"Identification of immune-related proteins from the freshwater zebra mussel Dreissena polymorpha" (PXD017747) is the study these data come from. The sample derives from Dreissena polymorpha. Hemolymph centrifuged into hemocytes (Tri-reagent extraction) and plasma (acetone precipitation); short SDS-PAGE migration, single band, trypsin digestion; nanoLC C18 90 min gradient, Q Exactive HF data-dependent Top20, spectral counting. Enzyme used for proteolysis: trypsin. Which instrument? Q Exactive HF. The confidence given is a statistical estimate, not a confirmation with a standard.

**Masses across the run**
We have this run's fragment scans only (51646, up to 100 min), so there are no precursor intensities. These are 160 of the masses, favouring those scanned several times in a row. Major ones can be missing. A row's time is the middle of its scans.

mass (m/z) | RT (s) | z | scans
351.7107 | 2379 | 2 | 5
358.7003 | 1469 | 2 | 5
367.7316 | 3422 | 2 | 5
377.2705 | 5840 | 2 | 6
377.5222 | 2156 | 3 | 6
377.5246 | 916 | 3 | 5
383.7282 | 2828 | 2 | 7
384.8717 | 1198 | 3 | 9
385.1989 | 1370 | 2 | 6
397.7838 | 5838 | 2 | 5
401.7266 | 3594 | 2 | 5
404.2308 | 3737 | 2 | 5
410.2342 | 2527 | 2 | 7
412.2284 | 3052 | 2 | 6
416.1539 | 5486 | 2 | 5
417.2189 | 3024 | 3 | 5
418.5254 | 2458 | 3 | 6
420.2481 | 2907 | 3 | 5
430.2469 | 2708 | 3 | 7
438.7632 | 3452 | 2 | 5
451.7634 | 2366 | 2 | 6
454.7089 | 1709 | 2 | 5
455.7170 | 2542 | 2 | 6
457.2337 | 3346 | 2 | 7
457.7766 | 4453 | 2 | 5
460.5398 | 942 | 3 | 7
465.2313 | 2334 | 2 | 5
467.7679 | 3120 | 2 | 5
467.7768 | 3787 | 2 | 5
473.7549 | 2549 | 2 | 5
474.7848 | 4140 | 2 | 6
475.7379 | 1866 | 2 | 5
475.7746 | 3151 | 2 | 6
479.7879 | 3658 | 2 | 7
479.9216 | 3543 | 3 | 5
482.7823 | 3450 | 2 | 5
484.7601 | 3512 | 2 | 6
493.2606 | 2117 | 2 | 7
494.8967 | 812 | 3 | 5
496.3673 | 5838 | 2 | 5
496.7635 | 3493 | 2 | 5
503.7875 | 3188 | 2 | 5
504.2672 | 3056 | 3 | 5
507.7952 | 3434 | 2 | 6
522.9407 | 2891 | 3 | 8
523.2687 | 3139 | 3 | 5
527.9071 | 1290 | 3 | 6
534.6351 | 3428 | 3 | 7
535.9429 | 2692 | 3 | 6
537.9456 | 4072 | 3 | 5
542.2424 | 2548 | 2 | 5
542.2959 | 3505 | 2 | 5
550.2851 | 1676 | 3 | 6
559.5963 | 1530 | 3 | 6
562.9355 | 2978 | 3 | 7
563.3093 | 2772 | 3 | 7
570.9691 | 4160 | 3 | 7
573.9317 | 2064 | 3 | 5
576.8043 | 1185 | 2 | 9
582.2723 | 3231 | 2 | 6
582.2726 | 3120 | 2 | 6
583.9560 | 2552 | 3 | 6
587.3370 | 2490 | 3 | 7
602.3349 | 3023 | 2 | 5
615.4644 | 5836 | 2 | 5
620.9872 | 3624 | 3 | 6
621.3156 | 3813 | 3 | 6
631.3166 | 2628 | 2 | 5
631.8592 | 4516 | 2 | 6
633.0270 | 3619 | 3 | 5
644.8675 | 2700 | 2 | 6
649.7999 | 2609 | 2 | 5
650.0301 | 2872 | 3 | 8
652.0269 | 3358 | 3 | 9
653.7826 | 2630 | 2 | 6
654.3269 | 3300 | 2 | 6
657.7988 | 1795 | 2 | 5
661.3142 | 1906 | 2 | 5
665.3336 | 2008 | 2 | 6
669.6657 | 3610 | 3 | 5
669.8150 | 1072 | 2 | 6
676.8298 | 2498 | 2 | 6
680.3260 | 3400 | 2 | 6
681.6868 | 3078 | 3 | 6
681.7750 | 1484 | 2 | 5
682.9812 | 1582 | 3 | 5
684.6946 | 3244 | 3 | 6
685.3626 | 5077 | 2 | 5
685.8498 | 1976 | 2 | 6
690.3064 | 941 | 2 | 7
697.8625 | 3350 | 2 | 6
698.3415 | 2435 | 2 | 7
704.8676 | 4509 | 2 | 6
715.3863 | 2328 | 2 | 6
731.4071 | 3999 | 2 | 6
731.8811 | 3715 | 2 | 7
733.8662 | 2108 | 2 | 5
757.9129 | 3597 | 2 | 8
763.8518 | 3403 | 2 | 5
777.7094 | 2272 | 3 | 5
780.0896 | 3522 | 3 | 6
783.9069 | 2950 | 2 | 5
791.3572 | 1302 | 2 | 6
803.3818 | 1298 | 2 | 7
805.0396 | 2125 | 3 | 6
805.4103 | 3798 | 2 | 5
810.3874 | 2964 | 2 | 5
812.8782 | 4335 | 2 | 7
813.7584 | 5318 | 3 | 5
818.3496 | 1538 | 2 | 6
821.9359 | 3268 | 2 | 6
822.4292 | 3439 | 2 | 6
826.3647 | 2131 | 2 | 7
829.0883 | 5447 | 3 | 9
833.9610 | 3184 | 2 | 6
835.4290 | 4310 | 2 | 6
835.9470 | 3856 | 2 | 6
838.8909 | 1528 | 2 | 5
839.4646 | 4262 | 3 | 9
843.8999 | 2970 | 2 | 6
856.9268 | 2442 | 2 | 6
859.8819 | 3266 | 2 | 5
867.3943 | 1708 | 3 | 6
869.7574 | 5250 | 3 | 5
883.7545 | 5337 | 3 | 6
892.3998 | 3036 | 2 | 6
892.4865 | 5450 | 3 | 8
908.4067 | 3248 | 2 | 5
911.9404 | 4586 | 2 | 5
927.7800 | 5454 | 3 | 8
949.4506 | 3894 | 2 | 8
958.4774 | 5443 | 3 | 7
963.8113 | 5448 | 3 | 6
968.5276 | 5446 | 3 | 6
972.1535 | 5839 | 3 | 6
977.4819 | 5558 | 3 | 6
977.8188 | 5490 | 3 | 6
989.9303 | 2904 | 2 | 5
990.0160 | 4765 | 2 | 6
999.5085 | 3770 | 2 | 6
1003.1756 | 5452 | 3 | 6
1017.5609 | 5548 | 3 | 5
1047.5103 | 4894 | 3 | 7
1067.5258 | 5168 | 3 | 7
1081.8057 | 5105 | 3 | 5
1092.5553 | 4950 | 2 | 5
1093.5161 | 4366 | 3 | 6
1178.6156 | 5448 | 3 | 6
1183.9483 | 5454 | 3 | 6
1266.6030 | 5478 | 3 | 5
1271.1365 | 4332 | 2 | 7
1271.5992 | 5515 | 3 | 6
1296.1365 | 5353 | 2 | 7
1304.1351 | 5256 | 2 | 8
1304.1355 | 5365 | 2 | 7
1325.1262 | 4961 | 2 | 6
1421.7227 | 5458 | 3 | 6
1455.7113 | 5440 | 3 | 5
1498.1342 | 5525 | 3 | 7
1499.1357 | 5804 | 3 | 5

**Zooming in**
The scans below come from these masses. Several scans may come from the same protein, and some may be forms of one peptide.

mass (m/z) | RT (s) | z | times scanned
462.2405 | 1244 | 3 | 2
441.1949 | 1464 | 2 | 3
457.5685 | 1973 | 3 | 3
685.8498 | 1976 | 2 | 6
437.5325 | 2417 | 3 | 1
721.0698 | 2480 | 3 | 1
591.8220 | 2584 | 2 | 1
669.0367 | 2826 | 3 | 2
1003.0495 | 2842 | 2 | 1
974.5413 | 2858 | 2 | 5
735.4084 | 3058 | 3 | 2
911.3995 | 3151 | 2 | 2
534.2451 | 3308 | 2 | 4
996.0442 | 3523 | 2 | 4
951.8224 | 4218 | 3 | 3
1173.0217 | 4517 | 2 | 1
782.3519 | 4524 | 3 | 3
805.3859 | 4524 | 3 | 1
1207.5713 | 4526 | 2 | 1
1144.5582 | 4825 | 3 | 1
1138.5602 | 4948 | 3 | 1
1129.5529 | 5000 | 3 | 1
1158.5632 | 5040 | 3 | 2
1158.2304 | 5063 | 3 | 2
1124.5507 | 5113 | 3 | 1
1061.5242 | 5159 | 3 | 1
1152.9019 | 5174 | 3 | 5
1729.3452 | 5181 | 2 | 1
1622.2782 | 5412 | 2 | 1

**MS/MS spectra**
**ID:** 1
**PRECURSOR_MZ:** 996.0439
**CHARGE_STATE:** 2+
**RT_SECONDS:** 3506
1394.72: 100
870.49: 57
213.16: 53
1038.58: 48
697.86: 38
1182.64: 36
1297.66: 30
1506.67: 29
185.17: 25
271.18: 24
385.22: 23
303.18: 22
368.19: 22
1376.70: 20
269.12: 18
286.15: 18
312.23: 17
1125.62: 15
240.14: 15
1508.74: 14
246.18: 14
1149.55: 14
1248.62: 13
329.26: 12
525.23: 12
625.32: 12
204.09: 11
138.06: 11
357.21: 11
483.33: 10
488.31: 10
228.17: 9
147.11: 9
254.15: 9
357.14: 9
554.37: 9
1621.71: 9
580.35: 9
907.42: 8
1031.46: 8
Best candidate: no confident match

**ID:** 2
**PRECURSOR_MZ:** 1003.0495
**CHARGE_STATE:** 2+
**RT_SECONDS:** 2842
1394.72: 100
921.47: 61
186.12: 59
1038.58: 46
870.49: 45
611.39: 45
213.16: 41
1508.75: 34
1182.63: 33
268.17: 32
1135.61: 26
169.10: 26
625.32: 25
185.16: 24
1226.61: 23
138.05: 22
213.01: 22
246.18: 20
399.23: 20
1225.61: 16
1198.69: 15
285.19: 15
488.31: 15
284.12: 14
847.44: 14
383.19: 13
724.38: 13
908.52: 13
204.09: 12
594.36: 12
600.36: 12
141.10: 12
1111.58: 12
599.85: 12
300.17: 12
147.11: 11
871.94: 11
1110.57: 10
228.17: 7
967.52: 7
Best candidate: VIVK(cam)NPDGSPAPGEVIEVK
Confidence: 0.90
Runners-up: none in contention
Protein: Alpha-2-macroglobulin (DPMN_107739, A0A9D4K7I7)
Peak assignments:
- PA-CO internal, 141.10
- y1, 147.11
- PA internal, 169.10
- a2, 185.16
- b2, 213.16
- y2-H2O, 228.17
- y2, 246.18
- PGE internal, 284.12
- VK(cam) internal, 285.19
- K(cam)N internal, 300.17
- PGEV internal, 383.19
- VK(cam)N internal, 399.23
- y4, 488.31
- b5-NH3, 594.36
- b5, 611.39
- y16 2+, 847.44
- y8, 870.49
- b9, 967.52
- y10, 1038.58
- b11, 1135.61
- y12, 1182.63
- y14, 1394.72
- y15, 1508.75

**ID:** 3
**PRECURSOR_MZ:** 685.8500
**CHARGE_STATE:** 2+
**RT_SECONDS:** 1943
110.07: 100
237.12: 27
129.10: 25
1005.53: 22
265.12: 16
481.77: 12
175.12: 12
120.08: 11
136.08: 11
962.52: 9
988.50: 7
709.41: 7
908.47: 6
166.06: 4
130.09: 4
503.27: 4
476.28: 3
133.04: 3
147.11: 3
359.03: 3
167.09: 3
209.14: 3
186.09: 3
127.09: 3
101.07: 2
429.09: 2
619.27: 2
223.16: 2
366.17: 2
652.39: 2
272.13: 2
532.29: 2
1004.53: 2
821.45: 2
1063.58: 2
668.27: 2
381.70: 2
Best candidate: TYTPSSSK(carb)SLTR
Confidence: 0.85
Runners-up: none in contention
Protein: Alpha-2-macroglobulin (DPMN_107739, A0A9D4K7I7)
Peak assignments:
- imm(Y), 136.08
- y1, 175.12
- a2, 237.12
- b2, 265.12
- PSS internal, 272.13
- b3, 366.17
- y4, 476.28
- y9 2+, 503.27
- b6-H2O, 619.27
- y7, 821.45
- y8, 908.47
- y9-NH3, 988.50
- y9, 1005.53

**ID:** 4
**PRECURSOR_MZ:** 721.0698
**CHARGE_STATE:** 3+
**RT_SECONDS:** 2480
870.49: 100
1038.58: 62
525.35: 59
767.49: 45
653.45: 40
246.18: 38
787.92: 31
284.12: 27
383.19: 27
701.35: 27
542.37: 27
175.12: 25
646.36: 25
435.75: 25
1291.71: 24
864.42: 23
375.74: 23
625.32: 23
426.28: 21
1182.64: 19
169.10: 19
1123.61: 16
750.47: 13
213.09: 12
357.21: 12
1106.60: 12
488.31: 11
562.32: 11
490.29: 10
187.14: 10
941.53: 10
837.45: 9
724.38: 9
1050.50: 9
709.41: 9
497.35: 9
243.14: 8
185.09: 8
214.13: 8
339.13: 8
Relative to scan 2, the neutral mass is about 156.10 Da heavier. Recurring here: that scan's y2, y4, y8, y10 and y12. Shifted by that mass: scan 2's b5 to 767.49 (b7 here), b9 to 1123.61 (b11 here), b11 to 1291.71 (b13 here).
Best candidate: GRVIVKNPDGSPAPGEVIEVK
Confidence: 0.99
Runners-up: none in contention
Protein: Alpha-2-macroglobulin (DPMN_107739, A0A9D4K7I7)
Peak assignments:
- PA internal, 169.10
- SP internal, 185.09
- PD internal, 213.09
- b2, 214.13
- IE internal, 243.14
- y2, 246.18
- PGE internal, 284.12
- y3-H2O, 357.21
- b7-NH3 2+, 375.74
- PGEV internal, 383.19
- b4, 426.28
- y8 2+, 435.75
- y4, 488.31
- b9 2+, 490.29
- a5, 497.35
- b5, 525.35
- b11 2+, 562.32
- PGEVIE internal, 625.32
- b13 2+, 646.36
- b6, 653.45
- b7-NH3, 750.47
- b7, 767.49
- b16 2+, 787.92
- b17 2+, 837.45
- y8, 870.49
- y9, 941.53
- y10, 1038.58
- b11-NH3, 1106.60
- b11, 1123.61
- y12, 1182.64
- b13, 1291.71

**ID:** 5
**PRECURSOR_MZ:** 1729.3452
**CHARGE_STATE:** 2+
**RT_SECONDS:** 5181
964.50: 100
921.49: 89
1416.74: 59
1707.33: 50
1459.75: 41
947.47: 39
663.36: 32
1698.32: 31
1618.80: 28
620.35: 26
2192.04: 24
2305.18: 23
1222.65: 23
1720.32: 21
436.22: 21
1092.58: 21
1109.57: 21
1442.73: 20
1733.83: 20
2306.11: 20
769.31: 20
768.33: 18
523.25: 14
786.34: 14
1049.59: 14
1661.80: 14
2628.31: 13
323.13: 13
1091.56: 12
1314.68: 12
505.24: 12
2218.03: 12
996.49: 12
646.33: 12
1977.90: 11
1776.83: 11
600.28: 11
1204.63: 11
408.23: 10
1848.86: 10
Best candidate: EGPGLSMNPLLLTLE(co2)DDSDGYFKPGFPYKGR
Confidence: 0.30
Runners-up: none in contention
Protein: Alpha-2-macroglobulin (DPMN_107739, A0A9D4K7I7), if the peptide is right
Peak assignments:
- b4-H2O, 323.13
- b5-H2O, 436.22
- b6-H2O, 523.25
- PGLSMN internal, 600.28
- y5, 620.35
- b8-H2O, 768.33
- b8, 786.34
- y8, 921.49
- b10, 996.49
- y9, 1049.59
- b11-H2O, 1091.56
- b11, 1109.57
- b12, 1222.65
- y12, 1416.74
- y14, 1618.80
- p-H2O 2+, 1720.32
- y15, 1733.83
- y16, 1848.86
- y19-H2O, 2218.03

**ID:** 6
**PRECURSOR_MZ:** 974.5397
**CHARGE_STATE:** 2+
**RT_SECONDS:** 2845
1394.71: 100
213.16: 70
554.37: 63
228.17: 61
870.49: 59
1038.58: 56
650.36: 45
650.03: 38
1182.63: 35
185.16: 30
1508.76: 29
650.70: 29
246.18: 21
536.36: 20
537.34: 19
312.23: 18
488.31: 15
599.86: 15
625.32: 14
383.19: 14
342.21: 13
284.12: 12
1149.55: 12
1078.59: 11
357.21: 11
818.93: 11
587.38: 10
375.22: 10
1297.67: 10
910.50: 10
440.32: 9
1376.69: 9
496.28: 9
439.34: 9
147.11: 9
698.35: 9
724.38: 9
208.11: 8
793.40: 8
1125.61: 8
Against scan 2, this peptide measures about 57.02 Da lighter. Recurring here: that scan's y1, y2, y4, y8, y10, y12, y14 and y15. Shifted by that mass, divided by the ion's charge: scan 2's b5 to 554.37, b9 to 910.50, b11 to 1078.59, y16 2+ to 818.93.
Best candidate: VIVKNPDGSPAPGEVIEVK
Confidence: 0.99
Runners-up: none in contention
Protein: Alpha-2-macroglobulin (DPMN_107739, A0A9D4K7I7)
Peak assignments:
- y1, 147.11
- a2, 185.16
- b2, 213.16
- y2-H2O, 228.17
- y2, 246.18
- PGE internal, 284.12
- b3, 312.23
- VKN internal, 342.21
- y3-H2O, 357.21
- y3, 375.22
- PGEV internal, 383.19
- b4, 440.32
- y4, 488.31
- PGEVI internal, 496.28
- b5-H2O, 536.36
- b5-NH3, 537.34
- b5, 554.37
- y5, 587.38
- PGEVIE internal, 625.32
- y16 2+, 818.93
- y8, 870.49
- b9, 910.50
- y10, 1038.58
- b11, 1078.59
- y11, 1125.61
- y12, 1182.63
- y14-H2O, 1376.69
- y14, 1394.71
- y15, 1508.76

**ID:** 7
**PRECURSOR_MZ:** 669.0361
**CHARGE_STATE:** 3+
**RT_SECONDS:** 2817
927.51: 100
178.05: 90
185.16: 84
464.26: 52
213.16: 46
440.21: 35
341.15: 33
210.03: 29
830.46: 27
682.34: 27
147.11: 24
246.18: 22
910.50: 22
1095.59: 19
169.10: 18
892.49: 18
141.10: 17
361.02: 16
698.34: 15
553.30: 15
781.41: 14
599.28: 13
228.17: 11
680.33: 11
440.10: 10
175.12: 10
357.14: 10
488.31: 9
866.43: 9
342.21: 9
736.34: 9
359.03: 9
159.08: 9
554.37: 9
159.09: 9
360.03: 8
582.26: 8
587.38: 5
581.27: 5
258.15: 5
The same neutral mass as scan 2, at another charge and at about the same time. A modification may sit on another residue here, which would move the fragments between the two sites. Recurring here: scan 2's b2, y1, y2 and y4.
Best candidate: VIVKNPDGSPAPGE(cam)VIEVK
Confidence: 0.70
Runners-up: none in contention
Protein: Alpha-2-macroglobulin (DPMN_107739, A0A9D4K7I7), if the peptide is right
Peak assignments:
- PA-CO internal, 141.10
- y1, 147.11
- PA internal, 169.10
- a2, 185.16
- b2, 213.16
- y2-H2O, 228.17
- y2, 246.18
- PGE(cam) internal, 341.15
- VKN internal, 342.21
- PDGS internal, 357.14
- PGE(cam)V internal, 440.21
- y8 2+, 464.26
- y4, 488.31
- PGE(cam)VI internal, 553.30
- b5, 554.37
- y5, 587.38
- PGE(cam)VIE internal, 682.34
- y7, 830.46
- b9-H2O, 892.49
- b9, 910.50
- y8, 927.51
- y10, 1095.59

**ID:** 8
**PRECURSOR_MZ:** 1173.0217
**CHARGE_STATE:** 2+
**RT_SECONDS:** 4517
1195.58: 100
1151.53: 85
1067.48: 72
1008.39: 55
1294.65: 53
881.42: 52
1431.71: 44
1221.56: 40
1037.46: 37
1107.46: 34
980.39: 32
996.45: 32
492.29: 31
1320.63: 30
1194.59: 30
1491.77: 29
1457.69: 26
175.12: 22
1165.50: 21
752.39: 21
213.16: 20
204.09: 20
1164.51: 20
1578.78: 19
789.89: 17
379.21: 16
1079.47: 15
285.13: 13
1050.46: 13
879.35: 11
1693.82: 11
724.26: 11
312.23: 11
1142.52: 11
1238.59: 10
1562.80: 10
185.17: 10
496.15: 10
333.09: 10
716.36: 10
Best candidate: unassigned

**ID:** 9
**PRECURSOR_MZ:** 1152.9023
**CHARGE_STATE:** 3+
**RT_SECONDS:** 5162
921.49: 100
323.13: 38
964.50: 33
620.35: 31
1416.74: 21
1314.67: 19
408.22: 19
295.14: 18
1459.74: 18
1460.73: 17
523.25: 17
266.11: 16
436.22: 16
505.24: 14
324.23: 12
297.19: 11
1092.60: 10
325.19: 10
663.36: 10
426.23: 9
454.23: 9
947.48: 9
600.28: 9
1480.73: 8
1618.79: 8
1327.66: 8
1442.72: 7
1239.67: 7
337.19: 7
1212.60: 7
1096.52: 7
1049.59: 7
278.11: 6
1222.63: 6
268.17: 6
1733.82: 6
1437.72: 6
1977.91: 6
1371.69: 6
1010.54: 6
Best candidate: unknown

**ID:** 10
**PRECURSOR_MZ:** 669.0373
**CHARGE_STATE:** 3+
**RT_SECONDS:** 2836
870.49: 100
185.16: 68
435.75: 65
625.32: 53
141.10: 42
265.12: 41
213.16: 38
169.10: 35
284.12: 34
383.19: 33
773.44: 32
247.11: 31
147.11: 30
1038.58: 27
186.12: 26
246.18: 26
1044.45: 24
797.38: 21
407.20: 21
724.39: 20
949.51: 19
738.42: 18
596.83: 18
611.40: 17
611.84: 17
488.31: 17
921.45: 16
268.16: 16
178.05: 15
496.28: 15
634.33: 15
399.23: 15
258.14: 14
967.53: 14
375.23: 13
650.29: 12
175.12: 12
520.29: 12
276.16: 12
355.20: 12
Best candidate: VIVK(cam)NPDGSPAPGEVIEVK
Confidence: 0.30
Runners-up: none in contention
Protein: Alpha-2-macroglobulin (DPMN_107739, A0A9D4K7I7), if the peptide is right
Peak assignments:
- PA-CO internal, 141.10
- y1, 147.11
- PA internal, 169.10
- a2, 185.16
- b2, 213.16
- y2, 246.18
- PGE internal, 284.12
- y3, 375.23
- PGEV internal, 383.19
- VK(cam)N internal, 399.23
- y8 2+, 435.75
- y4, 488.31
- PGEVI internal, 496.28
- PGEVIE internal, 625.32
- y7, 773.44
- y8, 870.49
- b9-H2O, 949.51
- b9, 967.53
- y10, 1038.58

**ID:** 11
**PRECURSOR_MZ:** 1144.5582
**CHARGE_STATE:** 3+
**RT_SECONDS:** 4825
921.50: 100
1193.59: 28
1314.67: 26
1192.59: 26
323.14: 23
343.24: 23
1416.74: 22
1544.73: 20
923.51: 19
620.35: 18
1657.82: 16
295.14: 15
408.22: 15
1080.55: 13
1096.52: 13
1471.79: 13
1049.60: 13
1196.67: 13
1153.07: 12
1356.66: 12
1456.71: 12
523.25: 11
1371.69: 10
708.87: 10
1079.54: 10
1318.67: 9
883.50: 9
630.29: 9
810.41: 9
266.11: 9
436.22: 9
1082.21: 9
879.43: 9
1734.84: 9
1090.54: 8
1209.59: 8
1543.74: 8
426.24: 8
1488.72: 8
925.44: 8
Best candidate: EGPGLSM(ox)NPLLLTLEDDSDGYFKPGFPYKGR isolated at M+2
Confidence: 0.85
Runners-up: none in contention
Protein: Alpha-2-macroglobulin (DPMN_107739, A0A9D4K7I7)
Peak assignments:
- b3-H2O, 266.11
- b4-H2O, 323.14
- b5-H2O, 436.22
- b6-H2O, 523.25
- y5, 620.35
- y12 2+, 708.87
- y8, 921.50
- y9, 1049.60
- y19 2+, 1096.52
- y20 2+, 1153.07
- y10, 1196.67
- y21 2+, 1209.59
- y23 2+, 1314.67
- y24 2+, 1371.69
- y12, 1416.74
- y26 2+, 1488.72

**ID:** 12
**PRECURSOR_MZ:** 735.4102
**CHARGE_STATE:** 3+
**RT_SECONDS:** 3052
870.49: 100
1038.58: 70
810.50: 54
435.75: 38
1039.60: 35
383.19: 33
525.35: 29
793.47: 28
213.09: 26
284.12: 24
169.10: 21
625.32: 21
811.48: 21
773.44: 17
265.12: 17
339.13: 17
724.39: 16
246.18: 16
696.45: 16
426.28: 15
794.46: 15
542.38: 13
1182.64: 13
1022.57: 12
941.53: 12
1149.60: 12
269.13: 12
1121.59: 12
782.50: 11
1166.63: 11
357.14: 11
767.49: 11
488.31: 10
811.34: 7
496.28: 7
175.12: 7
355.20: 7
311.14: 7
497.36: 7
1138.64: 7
Against scan 4, this peptide measures about 43.02 Da heavier. The peaks in common include scan 4's b5, y2, y4, y8, y8 2+, y9, y10 and y12. Shifted by that mass: that scan's b6 to 696.45, b7 to 810.50, b11 to 1166.63.
Best candidate: GRVIVK(carb)NPDGSPAPGEVIEVK
Confidence: 0.90
Runners-up: none in contention
Protein: Alpha-2-macroglobulin (DPMN_107739, A0A9D4K7I7)
Peak assignments:
- PA internal, 169.10
- PD internal, 213.09
- y2, 246.18
- PGE internal, 284.12
- PDGS internal, 357.14
- PGEV internal, 383.19
- b4, 426.28
- y8 2+, 435.75
- y4, 488.31
- PGEVI internal, 496.28
- a5, 497.36
- b5, 525.35
- PGEVIE internal, 625.32
- b6, 696.45
- y7, 773.44
- a7, 782.50
- b7-NH3, 793.47
- b7, 810.50
- y8, 870.49
- y9, 941.53
- b9, 1022.57
- y10, 1038.58
- a11, 1138.64
- b11-NH3, 1149.60
- b11, 1166.63
- y12, 1182.64

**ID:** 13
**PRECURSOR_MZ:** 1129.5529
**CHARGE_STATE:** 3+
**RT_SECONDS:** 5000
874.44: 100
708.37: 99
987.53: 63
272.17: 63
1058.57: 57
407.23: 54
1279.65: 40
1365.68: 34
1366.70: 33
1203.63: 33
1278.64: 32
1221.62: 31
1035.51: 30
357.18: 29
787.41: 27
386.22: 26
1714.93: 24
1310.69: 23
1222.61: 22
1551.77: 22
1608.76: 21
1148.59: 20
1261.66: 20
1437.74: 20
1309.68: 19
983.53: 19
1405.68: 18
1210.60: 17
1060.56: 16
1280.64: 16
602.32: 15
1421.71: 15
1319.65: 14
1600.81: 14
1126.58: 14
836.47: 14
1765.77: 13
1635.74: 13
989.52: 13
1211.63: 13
Best candidate: (ac)-KEGPGLSM(ox)NPLLLTLEDDSDGYFKPGFPYK
Confidence: 0.30
Runners-up: K(ac)EGPGLSM(ox)NPLLLTLEDDSDGYFKPGFPYK 0.05
The peaks do not settle the modification site.
Protein: Alpha-2-macroglobulin (DPMN_107739, A0A9D4K7I7), if the peptide is right
Peak assignments for the first candidate:
- b3, 357.18
- y3, 407.23
- y10 2+, 602.32
- y6, 708.37
- y7, 836.47
- y8, 983.53
- y10, 1203.63
- b12-NH3, 1278.64
- b12-NH3 isotope, 1279.65
- y12, 1405.68
- y14, 1635.74

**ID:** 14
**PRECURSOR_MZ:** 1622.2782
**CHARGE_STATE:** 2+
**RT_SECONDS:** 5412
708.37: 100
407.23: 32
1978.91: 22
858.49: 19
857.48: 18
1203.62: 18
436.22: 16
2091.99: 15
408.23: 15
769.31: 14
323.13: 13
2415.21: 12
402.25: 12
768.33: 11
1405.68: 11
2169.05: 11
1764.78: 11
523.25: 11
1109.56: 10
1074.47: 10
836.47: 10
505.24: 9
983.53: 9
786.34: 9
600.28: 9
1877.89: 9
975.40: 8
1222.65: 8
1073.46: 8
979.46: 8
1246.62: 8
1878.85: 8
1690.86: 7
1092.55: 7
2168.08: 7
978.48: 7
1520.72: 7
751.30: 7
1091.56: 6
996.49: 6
Best candidate: unknown

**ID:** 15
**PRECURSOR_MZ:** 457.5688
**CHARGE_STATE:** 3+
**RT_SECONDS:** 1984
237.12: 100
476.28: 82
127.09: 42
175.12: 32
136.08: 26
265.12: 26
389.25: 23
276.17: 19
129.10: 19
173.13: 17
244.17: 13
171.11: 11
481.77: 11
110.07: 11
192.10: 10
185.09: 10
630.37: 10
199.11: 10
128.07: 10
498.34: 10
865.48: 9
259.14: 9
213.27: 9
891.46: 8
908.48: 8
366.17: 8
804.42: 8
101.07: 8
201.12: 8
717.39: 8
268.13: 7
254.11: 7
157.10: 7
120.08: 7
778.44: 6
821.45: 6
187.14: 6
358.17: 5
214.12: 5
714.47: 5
Same neutral mass as scan 3, in a different charge state. Shared peaks include that scan's b2, b3, y1, y4, y7 and y8.
Best candidate: TYTPSSSK(carb)SLTR
Confidence: 0.90
Runners-up: none in contention
Protein: Alpha-2-macroglobulin (DPMN_107739, A0A9D4K7I7)
Peak assignments:
- imm(Y), 136.08
- PS-CO internal, 157.10
- TP-CO internal, 171.11
- SL-CO internal, 173.13
- y1, 175.12
- PS internal, 185.09
- TP internal, 199.11
- SL internal, 201.12
- a2, 237.12
- y2-NH3, 259.14
- b2, 265.12
- y2, 276.17
- b3, 366.17
- y3, 389.25
- y4, 476.28
- y6-NH3, 717.39
- y7-NH3, 804.42
- y7, 821.45
- y8-NH3, 891.46
- y8, 908.48

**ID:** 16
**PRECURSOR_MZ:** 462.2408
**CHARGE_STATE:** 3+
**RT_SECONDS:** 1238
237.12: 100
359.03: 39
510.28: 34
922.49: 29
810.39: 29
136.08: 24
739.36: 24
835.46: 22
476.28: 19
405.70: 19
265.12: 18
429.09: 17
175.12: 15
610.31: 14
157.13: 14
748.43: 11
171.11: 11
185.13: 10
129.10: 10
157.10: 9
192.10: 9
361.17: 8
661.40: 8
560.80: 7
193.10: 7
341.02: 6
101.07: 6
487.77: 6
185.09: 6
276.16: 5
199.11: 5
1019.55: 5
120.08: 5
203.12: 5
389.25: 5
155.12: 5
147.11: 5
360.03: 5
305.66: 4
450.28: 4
Relative to scan 3, this peptide measures about 14.02 Da heavier. Shared peaks include that scan's b2, y1 and y4. Shifted by that mass, divided by the ion's charge: that scan's y7 to 835.46, y8 to 922.49, y9 to 1019.55, y9 2+ to 510.28.
Best candidate: TYTPSSSK(cam)SLTR
Confidence: 0.90
Runners-up: none in contention
Protein: Alpha-2-macroglobulin (DPMN_107739, A0A9D4K7I7)
Peak assignments:
- imm(Y), 136.08
- PS-CO internal, 157.10
- TP-CO internal, 171.11
- y1, 175.12
- PS internal, 185.09
- TP internal, 199.11
- a2, 237.12
- b2, 265.12
- y2, 276.16
- y3, 389.25
- y4, 476.28
- y9 2+, 510.28
- y10 2+, 560.80
- y5, 661.40
- y6, 748.43
- y7, 835.46
- y8, 922.49
- y9, 1019.55

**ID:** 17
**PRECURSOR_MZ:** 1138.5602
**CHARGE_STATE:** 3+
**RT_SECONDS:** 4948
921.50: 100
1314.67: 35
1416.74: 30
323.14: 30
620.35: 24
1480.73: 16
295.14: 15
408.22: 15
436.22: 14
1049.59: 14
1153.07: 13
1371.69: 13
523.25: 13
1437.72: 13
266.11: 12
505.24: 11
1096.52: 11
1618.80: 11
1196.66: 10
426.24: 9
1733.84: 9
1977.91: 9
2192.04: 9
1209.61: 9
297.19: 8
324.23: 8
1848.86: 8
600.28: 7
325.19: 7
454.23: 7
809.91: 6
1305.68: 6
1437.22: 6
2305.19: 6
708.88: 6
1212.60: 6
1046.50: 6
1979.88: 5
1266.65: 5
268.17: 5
Best candidate: EGPGLSMNPLLLTLEDDSDGYFKPGFPYKGR
Confidence: 0.99
Runners-up: none in contention
Protein: Alpha-2-macroglobulin (DPMN_107739, A0A9D4K7I7)
Peak assignments:
- b3-H2O, 266.11
- PGL internal, 268.17
- b4-H2O, 323.14
- PLL internal, 324.23
- NPL internal, 325.19
- a5, 426.24
- b5-H2O, 436.22
- b5, 454.23
- b6-H2O, 523.25
- PGLSMN internal, 600.28
- y5, 620.35
- y12 2+, 708.88
- y14 2+, 809.91
- y8, 921.50
- y9, 1049.59
- y19 2+, 1096.52
- y20 2+, 1153.07
- y10, 1196.66
- y21 2+, 1209.61
- b13-H2O, 1305.68
- y23 2+, 1314.67
- y24 2+, 1371.69
- y12, 1416.74
- y25 2+, 1437.22
- y25 2+ isotope, 1437.72
- y26 2+, 1480.73
- y14, 1618.80
- y15, 1733.84
- y16, 1848.86
- y17, 1977.91
- y19, 2192.04

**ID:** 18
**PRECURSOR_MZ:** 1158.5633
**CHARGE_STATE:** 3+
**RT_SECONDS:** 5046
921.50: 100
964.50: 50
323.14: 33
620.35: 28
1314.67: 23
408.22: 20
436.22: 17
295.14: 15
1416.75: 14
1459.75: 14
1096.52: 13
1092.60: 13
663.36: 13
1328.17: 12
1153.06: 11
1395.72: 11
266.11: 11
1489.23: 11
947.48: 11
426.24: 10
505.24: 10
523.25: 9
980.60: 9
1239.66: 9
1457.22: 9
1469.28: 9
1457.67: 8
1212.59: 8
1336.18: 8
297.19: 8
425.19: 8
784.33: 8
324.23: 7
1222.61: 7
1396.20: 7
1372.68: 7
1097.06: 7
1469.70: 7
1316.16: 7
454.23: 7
Best candidate: no peptide assigned

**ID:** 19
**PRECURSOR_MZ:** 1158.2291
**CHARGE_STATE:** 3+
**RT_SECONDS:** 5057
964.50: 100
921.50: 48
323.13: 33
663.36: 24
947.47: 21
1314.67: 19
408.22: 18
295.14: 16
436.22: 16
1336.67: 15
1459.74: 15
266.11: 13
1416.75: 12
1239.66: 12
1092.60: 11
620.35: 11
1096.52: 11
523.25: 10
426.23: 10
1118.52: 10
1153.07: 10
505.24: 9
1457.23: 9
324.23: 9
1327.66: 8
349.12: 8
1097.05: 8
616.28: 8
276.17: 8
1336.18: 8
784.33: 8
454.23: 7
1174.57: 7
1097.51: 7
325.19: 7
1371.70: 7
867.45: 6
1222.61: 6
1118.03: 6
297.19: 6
Best candidate: EGPGLSM(ox)NPLLLTLEDDSDGYFKPGFPYK(carb)GR
Confidence: 0.40
Runners-up: none in contention
Protein: Alpha-2-macroglobulin (DPMN_107739, A0A9D4K7I7), if the peptide is right
Peak assignments:
- b3-H2O, 266.11
- FK internal, 276.17
- b4-H2O, 323.13
- PLL internal, 324.23
- NPL internal, 325.19
- SM(ox)N internal, 349.12
- a5, 426.23
- b5-H2O, 436.22
- b5, 454.23
- b6-H2O, 523.25
- PGLSM(ox)N internal, 616.28
- y5, 663.36
- b8-H2O, 784.33
- y7, 867.45
- y8-NH3, 947.47
- y8, 964.50
- y9, 1092.60
- y19 2+, 1118.03
- y19 2+ isotope, 1118.52
- y20 2+, 1174.57
- y21-NH3 2+, 1222.61
- y10, 1239.66
- y23-NH3 2+, 1327.66
- y23 2+, 1336.18
- y23 2+ isotope, 1336.67
- y12, 1459.74

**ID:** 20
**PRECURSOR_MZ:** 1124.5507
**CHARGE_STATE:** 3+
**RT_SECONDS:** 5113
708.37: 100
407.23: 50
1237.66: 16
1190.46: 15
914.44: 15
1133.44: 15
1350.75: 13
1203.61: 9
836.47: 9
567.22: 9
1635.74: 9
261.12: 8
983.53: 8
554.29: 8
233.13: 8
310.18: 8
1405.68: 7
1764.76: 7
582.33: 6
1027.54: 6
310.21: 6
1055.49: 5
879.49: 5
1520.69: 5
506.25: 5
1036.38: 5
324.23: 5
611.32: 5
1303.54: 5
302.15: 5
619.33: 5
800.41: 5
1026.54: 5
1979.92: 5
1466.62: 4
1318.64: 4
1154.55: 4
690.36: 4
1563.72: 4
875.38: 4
Best candidate: no reliable match

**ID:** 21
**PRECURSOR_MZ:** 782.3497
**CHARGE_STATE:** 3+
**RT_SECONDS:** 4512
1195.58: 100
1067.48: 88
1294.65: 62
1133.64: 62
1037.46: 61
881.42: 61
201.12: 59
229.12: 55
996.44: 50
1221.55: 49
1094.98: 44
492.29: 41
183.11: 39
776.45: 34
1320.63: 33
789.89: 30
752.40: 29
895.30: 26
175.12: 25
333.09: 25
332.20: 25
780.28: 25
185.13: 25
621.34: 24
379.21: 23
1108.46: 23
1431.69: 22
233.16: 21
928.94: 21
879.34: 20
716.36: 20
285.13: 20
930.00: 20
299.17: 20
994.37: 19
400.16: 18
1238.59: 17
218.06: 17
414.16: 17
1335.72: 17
Best candidate: no confident match

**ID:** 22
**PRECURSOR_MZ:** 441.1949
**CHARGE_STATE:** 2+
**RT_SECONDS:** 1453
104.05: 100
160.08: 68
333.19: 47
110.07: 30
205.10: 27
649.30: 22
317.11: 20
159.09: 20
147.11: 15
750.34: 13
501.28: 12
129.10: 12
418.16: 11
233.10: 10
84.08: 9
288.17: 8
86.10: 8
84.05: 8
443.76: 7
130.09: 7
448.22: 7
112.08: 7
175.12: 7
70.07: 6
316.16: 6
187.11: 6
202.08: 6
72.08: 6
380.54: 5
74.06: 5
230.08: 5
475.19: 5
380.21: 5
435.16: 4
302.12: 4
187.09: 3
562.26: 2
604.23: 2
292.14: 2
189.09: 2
Best candidate: MTSNDWK
Confidence: 0.99
Runners-up: none in contention
Protein: Alpha-2-macroglobulin (DPMN_107739, A0A9D4K7I7)
Peak assignments:
- imm(T), 74.06
- imm(K-NH3), 84.08
- imm(M), 104.05
- y1-H2O, 129.10
- y1-NH3, 130.09
- y1, 147.11
- imm(W), 159.09
- TS internal, 189.09
- SN internal, 202.08
- a2, 205.10
- ND internal, 230.08
- b2, 233.10
- b3-H2O, 302.12
- y2-NH3, 316.16
- SND internal, 317.11
- y2, 333.19
- TSND internal, 418.16
- y3, 448.22
- y4, 562.26
- y5, 649.30
- y6, 750.34

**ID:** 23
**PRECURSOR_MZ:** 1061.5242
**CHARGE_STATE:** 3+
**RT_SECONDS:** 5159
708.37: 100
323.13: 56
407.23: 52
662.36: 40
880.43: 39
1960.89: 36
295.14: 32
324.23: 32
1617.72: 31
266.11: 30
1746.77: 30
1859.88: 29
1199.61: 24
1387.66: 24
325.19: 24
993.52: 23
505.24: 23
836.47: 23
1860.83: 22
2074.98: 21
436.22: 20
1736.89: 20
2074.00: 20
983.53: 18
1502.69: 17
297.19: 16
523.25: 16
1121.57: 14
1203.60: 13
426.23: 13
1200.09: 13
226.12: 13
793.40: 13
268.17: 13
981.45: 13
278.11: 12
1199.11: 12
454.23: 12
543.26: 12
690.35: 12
Best candidate: EGPGLSMNPLLLTLEDDS(-h2o)DGYFKPGFPYK
Confidence: 0.45
Runners-up: EGPGLSMNPLLLTLEDDSD(-h2o)GYFKPGFPYK 0.40
The peaks do not settle the modification site.
Protein: Alpha-2-macroglobulin (DPMN_107739, A0A9D4K7I7)
Peak assignments for the first candidate:
- b3-H2O, 266.11
- PGL internal, 268.17
- b4-H2O, 323.13
- PLL internal, 324.23
- NPL internal, 325.19
- y3, 407.23
- a5, 426.23
- b5-H2O, 436.22
- b5, 454.23
- b6-H2O, 523.25
- y6, 708.37
- y7, 836.47
- y8, 983.53
- y21 2+, 1199.11
- y21 2+ isotope, 1199.61
- y10, 1203.60
- y12, 1387.66
- y13, 1502.69
- y14, 1617.72
- y15, 1746.77
- y17, 1960.89
- y18, 2074.00

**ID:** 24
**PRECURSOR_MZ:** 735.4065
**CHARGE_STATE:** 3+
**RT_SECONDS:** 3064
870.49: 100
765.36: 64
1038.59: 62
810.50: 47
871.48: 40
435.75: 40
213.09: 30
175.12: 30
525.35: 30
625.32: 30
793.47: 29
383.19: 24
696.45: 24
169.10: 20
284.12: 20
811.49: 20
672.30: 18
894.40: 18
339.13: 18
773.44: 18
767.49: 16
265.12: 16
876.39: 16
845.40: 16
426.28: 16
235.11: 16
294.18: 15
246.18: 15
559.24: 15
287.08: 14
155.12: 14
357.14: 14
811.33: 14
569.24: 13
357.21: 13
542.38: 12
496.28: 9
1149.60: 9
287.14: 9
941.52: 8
Best candidate: GRVIVK(carb)NPDGSPAPGEVIEVK
Confidence: 0.40
Runners-up: none in contention
Protein: Alpha-2-macroglobulin (DPMN_107739, A0A9D4K7I7), if the peptide is right
Peak assignments:
- PA internal, 169.10
- PD internal, 213.09
- y2, 246.18
- PGE internal, 284.12
- PDGS internal, 357.14
- y3-H2O, 357.21
- PGEV internal, 383.19
- b4, 426.28
- y8 2+, 435.75
- PGEVI internal, 496.28
- b5, 525.35
- PGEVIE internal, 625.32
- b6, 696.45
- y7, 773.44
- b7-NH3, 793.47
- b7, 810.50
- y8, 870.49
- y9, 941.52
- y10, 1038.59
- b11-NH3, 1149.60

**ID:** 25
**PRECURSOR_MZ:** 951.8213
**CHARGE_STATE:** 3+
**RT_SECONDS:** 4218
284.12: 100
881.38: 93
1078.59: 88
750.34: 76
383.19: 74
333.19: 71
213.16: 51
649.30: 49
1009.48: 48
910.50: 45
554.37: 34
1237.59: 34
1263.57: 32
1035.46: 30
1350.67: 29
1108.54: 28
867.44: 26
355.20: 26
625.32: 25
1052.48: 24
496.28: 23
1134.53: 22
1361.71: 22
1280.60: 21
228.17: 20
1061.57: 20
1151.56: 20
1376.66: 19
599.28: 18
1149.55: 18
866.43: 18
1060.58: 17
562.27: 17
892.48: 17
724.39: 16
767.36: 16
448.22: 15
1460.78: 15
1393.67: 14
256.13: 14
Compared with scan 6, the neutral mass is about 905.38 Da heavier. The peaks in common include that scan's b2, b5, b9 and b11. Moved by the same mass: scan 6's y1 to 1052.48 (y8 here), y2 to 1151.56 (y9 here), y3 to 1280.60 (y10 here), y4 to 1393.67 (y11 here).
Best candidate: VIVKNPDGSPAPGEVIEVK(carb)MTSNDWK
Confidence: 0.90
Runners-up: none in contention
Protein: Alpha-2-macroglobulin (DPMN_107739, A0A9D4K7I7)
Peak assignments:
- b2, 213.16
- VK internal, 228.17
- SPA internal, 256.13
- PGE internal, 284.12
- y2, 333.19
- PGEV internal, 383.19
- y3, 448.22
- PGEVI internal, 496.28
- b5, 554.37
- y4, 562.27
- PGEVIE internal, 625.32
- y5, 649.30
- y6, 750.34
- y7, 881.38
- b9-H2O, 892.48
- b9, 910.50
- y8-NH3, 1035.46
- y8, 1052.48
- b11-H2O, 1060.58
- b11-NH3, 1061.57
- b11, 1078.59
- y9-NH3, 1134.53
- y9, 1151.56
- y10-NH3, 1263.57
- y10, 1280.60
- b14, 1361.71
- y11-NH3, 1376.66
- y11, 1393.67
- b15, 1460.78

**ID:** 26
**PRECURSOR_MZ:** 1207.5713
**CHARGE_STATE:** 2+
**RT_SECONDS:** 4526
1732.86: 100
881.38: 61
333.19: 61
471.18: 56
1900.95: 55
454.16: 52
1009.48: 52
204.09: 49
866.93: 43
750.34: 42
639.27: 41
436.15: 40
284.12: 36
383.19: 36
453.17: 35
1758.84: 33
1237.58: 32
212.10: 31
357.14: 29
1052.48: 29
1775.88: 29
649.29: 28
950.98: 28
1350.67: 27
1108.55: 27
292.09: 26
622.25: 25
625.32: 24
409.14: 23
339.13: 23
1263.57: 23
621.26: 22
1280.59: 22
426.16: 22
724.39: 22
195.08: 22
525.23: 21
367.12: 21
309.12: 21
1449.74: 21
Best candidate: unassigned

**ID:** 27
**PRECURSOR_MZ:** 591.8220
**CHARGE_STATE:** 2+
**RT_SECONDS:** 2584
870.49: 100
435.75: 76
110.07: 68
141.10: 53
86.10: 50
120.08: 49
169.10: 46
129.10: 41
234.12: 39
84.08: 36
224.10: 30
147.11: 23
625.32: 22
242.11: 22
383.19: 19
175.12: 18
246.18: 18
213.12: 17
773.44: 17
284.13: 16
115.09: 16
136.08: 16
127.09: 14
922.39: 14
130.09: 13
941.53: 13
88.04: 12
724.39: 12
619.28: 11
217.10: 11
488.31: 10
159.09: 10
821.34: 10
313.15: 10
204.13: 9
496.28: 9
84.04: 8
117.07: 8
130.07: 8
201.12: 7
Compared with scan 6, this peptide measures about 765.44 Da lighter. The peaks in common include that scan's y1, y2, y4 and y8. Moved by the same mass: scan 6's b11 to 313.15 (b4 here).
Best candidate: GSPAPGEVIEVK
Confidence: 0.99
Runners-up: none in contention
Protein: Alpha-2-macroglobulin (DPMN_107739, A0A9D4K7I7)
Peak assignments:
- imm(E-H2O), 84.04
- imm(K-NH3), 84.08
- imm(L/I), 86.10
- a2, 117.07
- y1-H2O, 129.10
- y1-NH3, 130.09
- y1, 147.11
- b3-H2O, 224.10
- b3, 242.11
- y2, 246.18
- PGE internal, 284.13
- b4, 313.15
- PGEV internal, 383.19
- y8 2+, 435.75
- y4, 488.31
- PGEVI internal, 496.28
- PGEVIE internal, 625.32
- y7, 773.44
- y8, 870.49
- y9, 941.53

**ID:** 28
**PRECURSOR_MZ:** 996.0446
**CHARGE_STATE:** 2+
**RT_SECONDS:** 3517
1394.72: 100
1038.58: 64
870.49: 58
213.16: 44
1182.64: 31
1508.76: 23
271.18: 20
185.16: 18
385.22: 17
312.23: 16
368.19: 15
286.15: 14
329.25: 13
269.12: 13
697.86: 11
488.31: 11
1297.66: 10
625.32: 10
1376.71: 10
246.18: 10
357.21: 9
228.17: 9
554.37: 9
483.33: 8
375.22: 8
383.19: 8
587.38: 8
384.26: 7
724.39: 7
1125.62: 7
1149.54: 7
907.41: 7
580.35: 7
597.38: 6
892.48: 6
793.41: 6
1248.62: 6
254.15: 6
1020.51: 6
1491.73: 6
Best candidate: no peptide assigned

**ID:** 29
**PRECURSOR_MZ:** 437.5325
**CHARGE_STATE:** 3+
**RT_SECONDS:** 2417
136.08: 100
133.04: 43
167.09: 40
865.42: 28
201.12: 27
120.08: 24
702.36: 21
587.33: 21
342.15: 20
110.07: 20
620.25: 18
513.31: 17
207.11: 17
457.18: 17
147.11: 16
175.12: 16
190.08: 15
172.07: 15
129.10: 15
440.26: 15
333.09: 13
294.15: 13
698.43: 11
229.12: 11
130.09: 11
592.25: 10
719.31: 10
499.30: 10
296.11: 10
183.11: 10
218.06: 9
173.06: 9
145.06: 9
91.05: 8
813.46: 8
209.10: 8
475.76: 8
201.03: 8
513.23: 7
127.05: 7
Best candidate: IDGC(cam)YDFH(cam)VK
Confidence: 0.75
Runners-up: none in contention
Protein: Alpha-2-macroglobulin (DPMN_107739, A0A9D4K7I7), if the peptide is right
Peak assignments:
- imm(H), 110.07
- imm(F), 120.08
- y1-H2O, 129.10
- y1-NH3, 130.09
- imm(C(cam)), 133.04
- imm(Y), 136.08
- DG-CO internal, 145.06
- y1, 147.11
- DG internal, 173.06
- a2, 201.12
- GC(cam) internal, 218.06
- b2, 229.12
- DGC(cam) internal, 333.09
- FH(cam) internal, 342.15
- y3, 440.26
- DFH(cam) internal, 457.18
- y7 2+, 513.23
- y4, 587.33
- YDFH(cam) internal, 620.25
- y5, 702.36
- y6, 865.42

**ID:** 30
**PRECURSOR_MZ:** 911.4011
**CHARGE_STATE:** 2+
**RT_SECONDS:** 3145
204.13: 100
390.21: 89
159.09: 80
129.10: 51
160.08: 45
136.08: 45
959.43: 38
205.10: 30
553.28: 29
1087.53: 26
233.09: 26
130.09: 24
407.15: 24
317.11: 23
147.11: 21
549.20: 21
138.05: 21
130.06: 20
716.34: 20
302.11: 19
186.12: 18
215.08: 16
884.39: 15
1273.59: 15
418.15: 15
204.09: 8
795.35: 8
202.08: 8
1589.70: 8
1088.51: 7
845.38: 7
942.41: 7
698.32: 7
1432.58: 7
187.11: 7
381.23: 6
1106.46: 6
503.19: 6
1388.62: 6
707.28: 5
Against scan 22, this peptide measures about 940.41 Da heavier. The peaks in common include that scan's b2 and y1. Moved by the same mass: scan 22's y2 to 1273.59 (y9 here), y3 to 1388.62 (y10 here), y5 to 1589.70 (y12 here).
Best candidate: MTSNDWKNEYYWGK
Confidence: 0.99
Runners-up: none in contention
Protein: Alpha-2-macroglobulin (DPMN_107739, A0A9D4K7I7)
Peak assignments:
- y1-H2O, 129.10
- y1-NH3, 130.09
- imm(Y), 136.08
- y1, 147.11
- imm(W), 159.09
- y2-H2O, 186.12
- y2-NH3, 187.11
- SN internal, 202.08
- y2, 204.13
- a2, 205.10
- b2-H2O, 215.08
- b2, 233.09
- b3-H2O, 302.11
- SND internal, 317.11
- y3, 390.21
- NEY internal, 407.15
- TSND internal, 418.15
- SNDW internal, 503.19
- b5, 549.20
- y4, 553.28
- y5, 716.34
- y12 2+, 795.35
- y6, 845.38
- y7-NH3, 942.41
- y7, 959.43
- y8, 1087.53
- b9, 1106.46
- y9, 1273.59
- y10, 1388.62
- b11, 1432.58
- y12, 1589.70

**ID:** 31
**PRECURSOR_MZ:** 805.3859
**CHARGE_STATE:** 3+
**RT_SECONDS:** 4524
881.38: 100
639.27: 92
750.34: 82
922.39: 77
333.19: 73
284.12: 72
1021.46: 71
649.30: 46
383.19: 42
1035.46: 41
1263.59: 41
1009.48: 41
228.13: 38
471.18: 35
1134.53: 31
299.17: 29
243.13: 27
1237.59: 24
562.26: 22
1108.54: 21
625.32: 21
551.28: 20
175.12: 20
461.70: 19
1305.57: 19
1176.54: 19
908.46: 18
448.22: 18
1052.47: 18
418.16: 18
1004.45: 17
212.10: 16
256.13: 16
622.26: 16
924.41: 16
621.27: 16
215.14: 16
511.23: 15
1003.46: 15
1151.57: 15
Best candidate: unassigned

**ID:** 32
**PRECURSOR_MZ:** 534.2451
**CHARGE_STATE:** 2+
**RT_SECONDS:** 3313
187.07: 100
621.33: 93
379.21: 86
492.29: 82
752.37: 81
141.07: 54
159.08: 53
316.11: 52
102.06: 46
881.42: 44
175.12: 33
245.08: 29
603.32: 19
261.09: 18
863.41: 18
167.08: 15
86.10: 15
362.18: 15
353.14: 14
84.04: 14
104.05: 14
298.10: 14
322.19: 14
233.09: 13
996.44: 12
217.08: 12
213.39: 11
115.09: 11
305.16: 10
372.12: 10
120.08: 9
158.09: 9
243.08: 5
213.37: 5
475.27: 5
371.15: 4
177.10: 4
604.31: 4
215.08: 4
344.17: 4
Best candidate: ADEMELGFR
Confidence: 0.99
Runners-up: none in contention
Protein: Alpha-2-macroglobulin (DPMN_107739, A0A9D4K7I7)
Peak assignments:
- imm(E-H2O), 84.04
- imm(L/I), 86.10
- imm(E), 102.06
- imm(M), 104.05
- imm(F), 120.08
- y1-NH3, 158.09
- a2, 159.08
- y1, 175.12
- b2, 187.07
- DE-CO internal, 217.08
- EM-CO internal, 233.09
- EM-H2O internal, 243.08
- DE internal, 245.08
- EM internal, 261.09
- b3-H2O, 298.10
- y2-NH3, 305.16
- b3, 316.11
- y2, 322.19
- y3-NH3, 362.18
- y3, 379.21
- y4-NH3, 475.27
- y4, 492.29
- y5-H2O, 603.32
- y5, 621.33
- y6, 752.37
- y7-H2O, 863.41
- y7, 881.42
- y8, 996.44

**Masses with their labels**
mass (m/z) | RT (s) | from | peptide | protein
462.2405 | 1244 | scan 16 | TYTPSSSK(cam)SLTR | Alpha-2-macroglobulin (A0A9D4K7I7)
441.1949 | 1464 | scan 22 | MTSNDWK | Alpha-2-macroglobulin (A0A9D4K7I7)
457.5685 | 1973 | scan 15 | TYTPSSSK(carb)SLTR | Alpha-2-macroglobulin (A0A9D4K7I7)
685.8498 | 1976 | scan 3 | TYTPSSSK(carb)SLTR | Alpha-2-macroglobulin (A0A9D4K7I7)
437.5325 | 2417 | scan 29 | IDGC(cam)YDFH(cam)VK (uncertain) | Alpha-2-macroglobulin (A0A9D4K7I7), if the peptide is right
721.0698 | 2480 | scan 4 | GRVIVKNPDGSPAPGEVIEVK | Alpha-2-macroglobulin (A0A9D4K7I7)
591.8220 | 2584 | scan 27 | GSPAPGEVIEVK | Alpha-2-macroglobulin (A0A9D4K7I7)
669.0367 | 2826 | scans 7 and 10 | VIVKNPDGSPAPGE(cam)VIEVK (uncertain) | Alpha-2-macroglobulin (A0A9D4K7I7), if the peptide is right
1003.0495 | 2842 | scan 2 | VIVK(cam)NPDGSPAPGEVIEVK | Alpha-2-macroglobulin (A0A9D4K7I7)
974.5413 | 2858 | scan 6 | VIVKNPDGSPAPGEVIEVK | Alpha-2-macroglobulin (A0A9D4K7I7)
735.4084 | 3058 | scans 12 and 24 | GRVIVK(carb)NPDGSPAPGEVIEVK | Alpha-2-macroglobulin (A0A9D4K7I7)
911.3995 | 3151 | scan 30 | MTSNDWKNEYYWGK | Alpha-2-macroglobulin (A0A9D4K7I7)
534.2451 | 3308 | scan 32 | ADEMELGFR | Alpha-2-macroglobulin (A0A9D4K7I7)
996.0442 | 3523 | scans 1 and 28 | no label | -
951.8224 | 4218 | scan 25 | VIVKNPDGSPAPGEVIEVK(carb)MTSNDWK | Alpha-2-macroglobulin (A0A9D4K7I7)
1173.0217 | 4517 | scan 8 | no label | -
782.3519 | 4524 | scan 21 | no label | -
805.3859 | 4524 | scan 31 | no label | -
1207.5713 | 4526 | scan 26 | no label | -
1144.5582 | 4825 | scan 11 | EGPGLSM(ox)NPLLLTLEDDSDGYFKPGFPYKGR isolated at M+2 | Alpha-2-macroglobulin (A0A9D4K7I7)
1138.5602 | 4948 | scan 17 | EGPGLSMNPLLLTLEDDSDGYFKPGFPYKGR | Alpha-2-macroglobulin (A0A9D4K7I7)
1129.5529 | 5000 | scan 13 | (ac)-KEGPGLSM(ox)NPLLLTLEDDSDGYFKPGFPYK (only a guess) | Alpha-2-macroglobulin (A0A9D4K7I7), if the peptide is right
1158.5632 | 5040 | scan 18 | no label | -
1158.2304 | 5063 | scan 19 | EGPGLSM(ox)NPLLLTLEDDSDGYFKPGFPYK(carb)GR (only a guess) | Alpha-2-macroglobulin (A0A9D4K7I7), if the peptide is right
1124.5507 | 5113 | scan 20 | no label | -
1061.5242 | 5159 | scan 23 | EGPGLSMNPLLLTLEDDS(-h2o)DGYFKPGFPYK (site uncertain) | Alpha-2-macroglobulin (A0A9D4K7I7)
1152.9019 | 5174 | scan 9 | no label | -
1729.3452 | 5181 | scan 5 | EGPGLSMNPLLLTLE(co2)DDSDGYFKPGFPYKGR (only a guess) | Alpha-2-macroglobulin (A0A9D4K7I7), if the peptide is right
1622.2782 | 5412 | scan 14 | no label | -

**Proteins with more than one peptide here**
- Scans 2, 3, 4, 6, 11, 12, 15, 16, 17, 22, 23, 25, 27, 30 and 32: 10 peptides of Alpha-2-macroglobulin (DPMN_107739, A0A9D4K7I7). These scans cover residues 327-335, 363-426 and 474-485 of its 1786 residues. Scans 5, 7, 10, 13, 19, 24 and 29 may belong here too.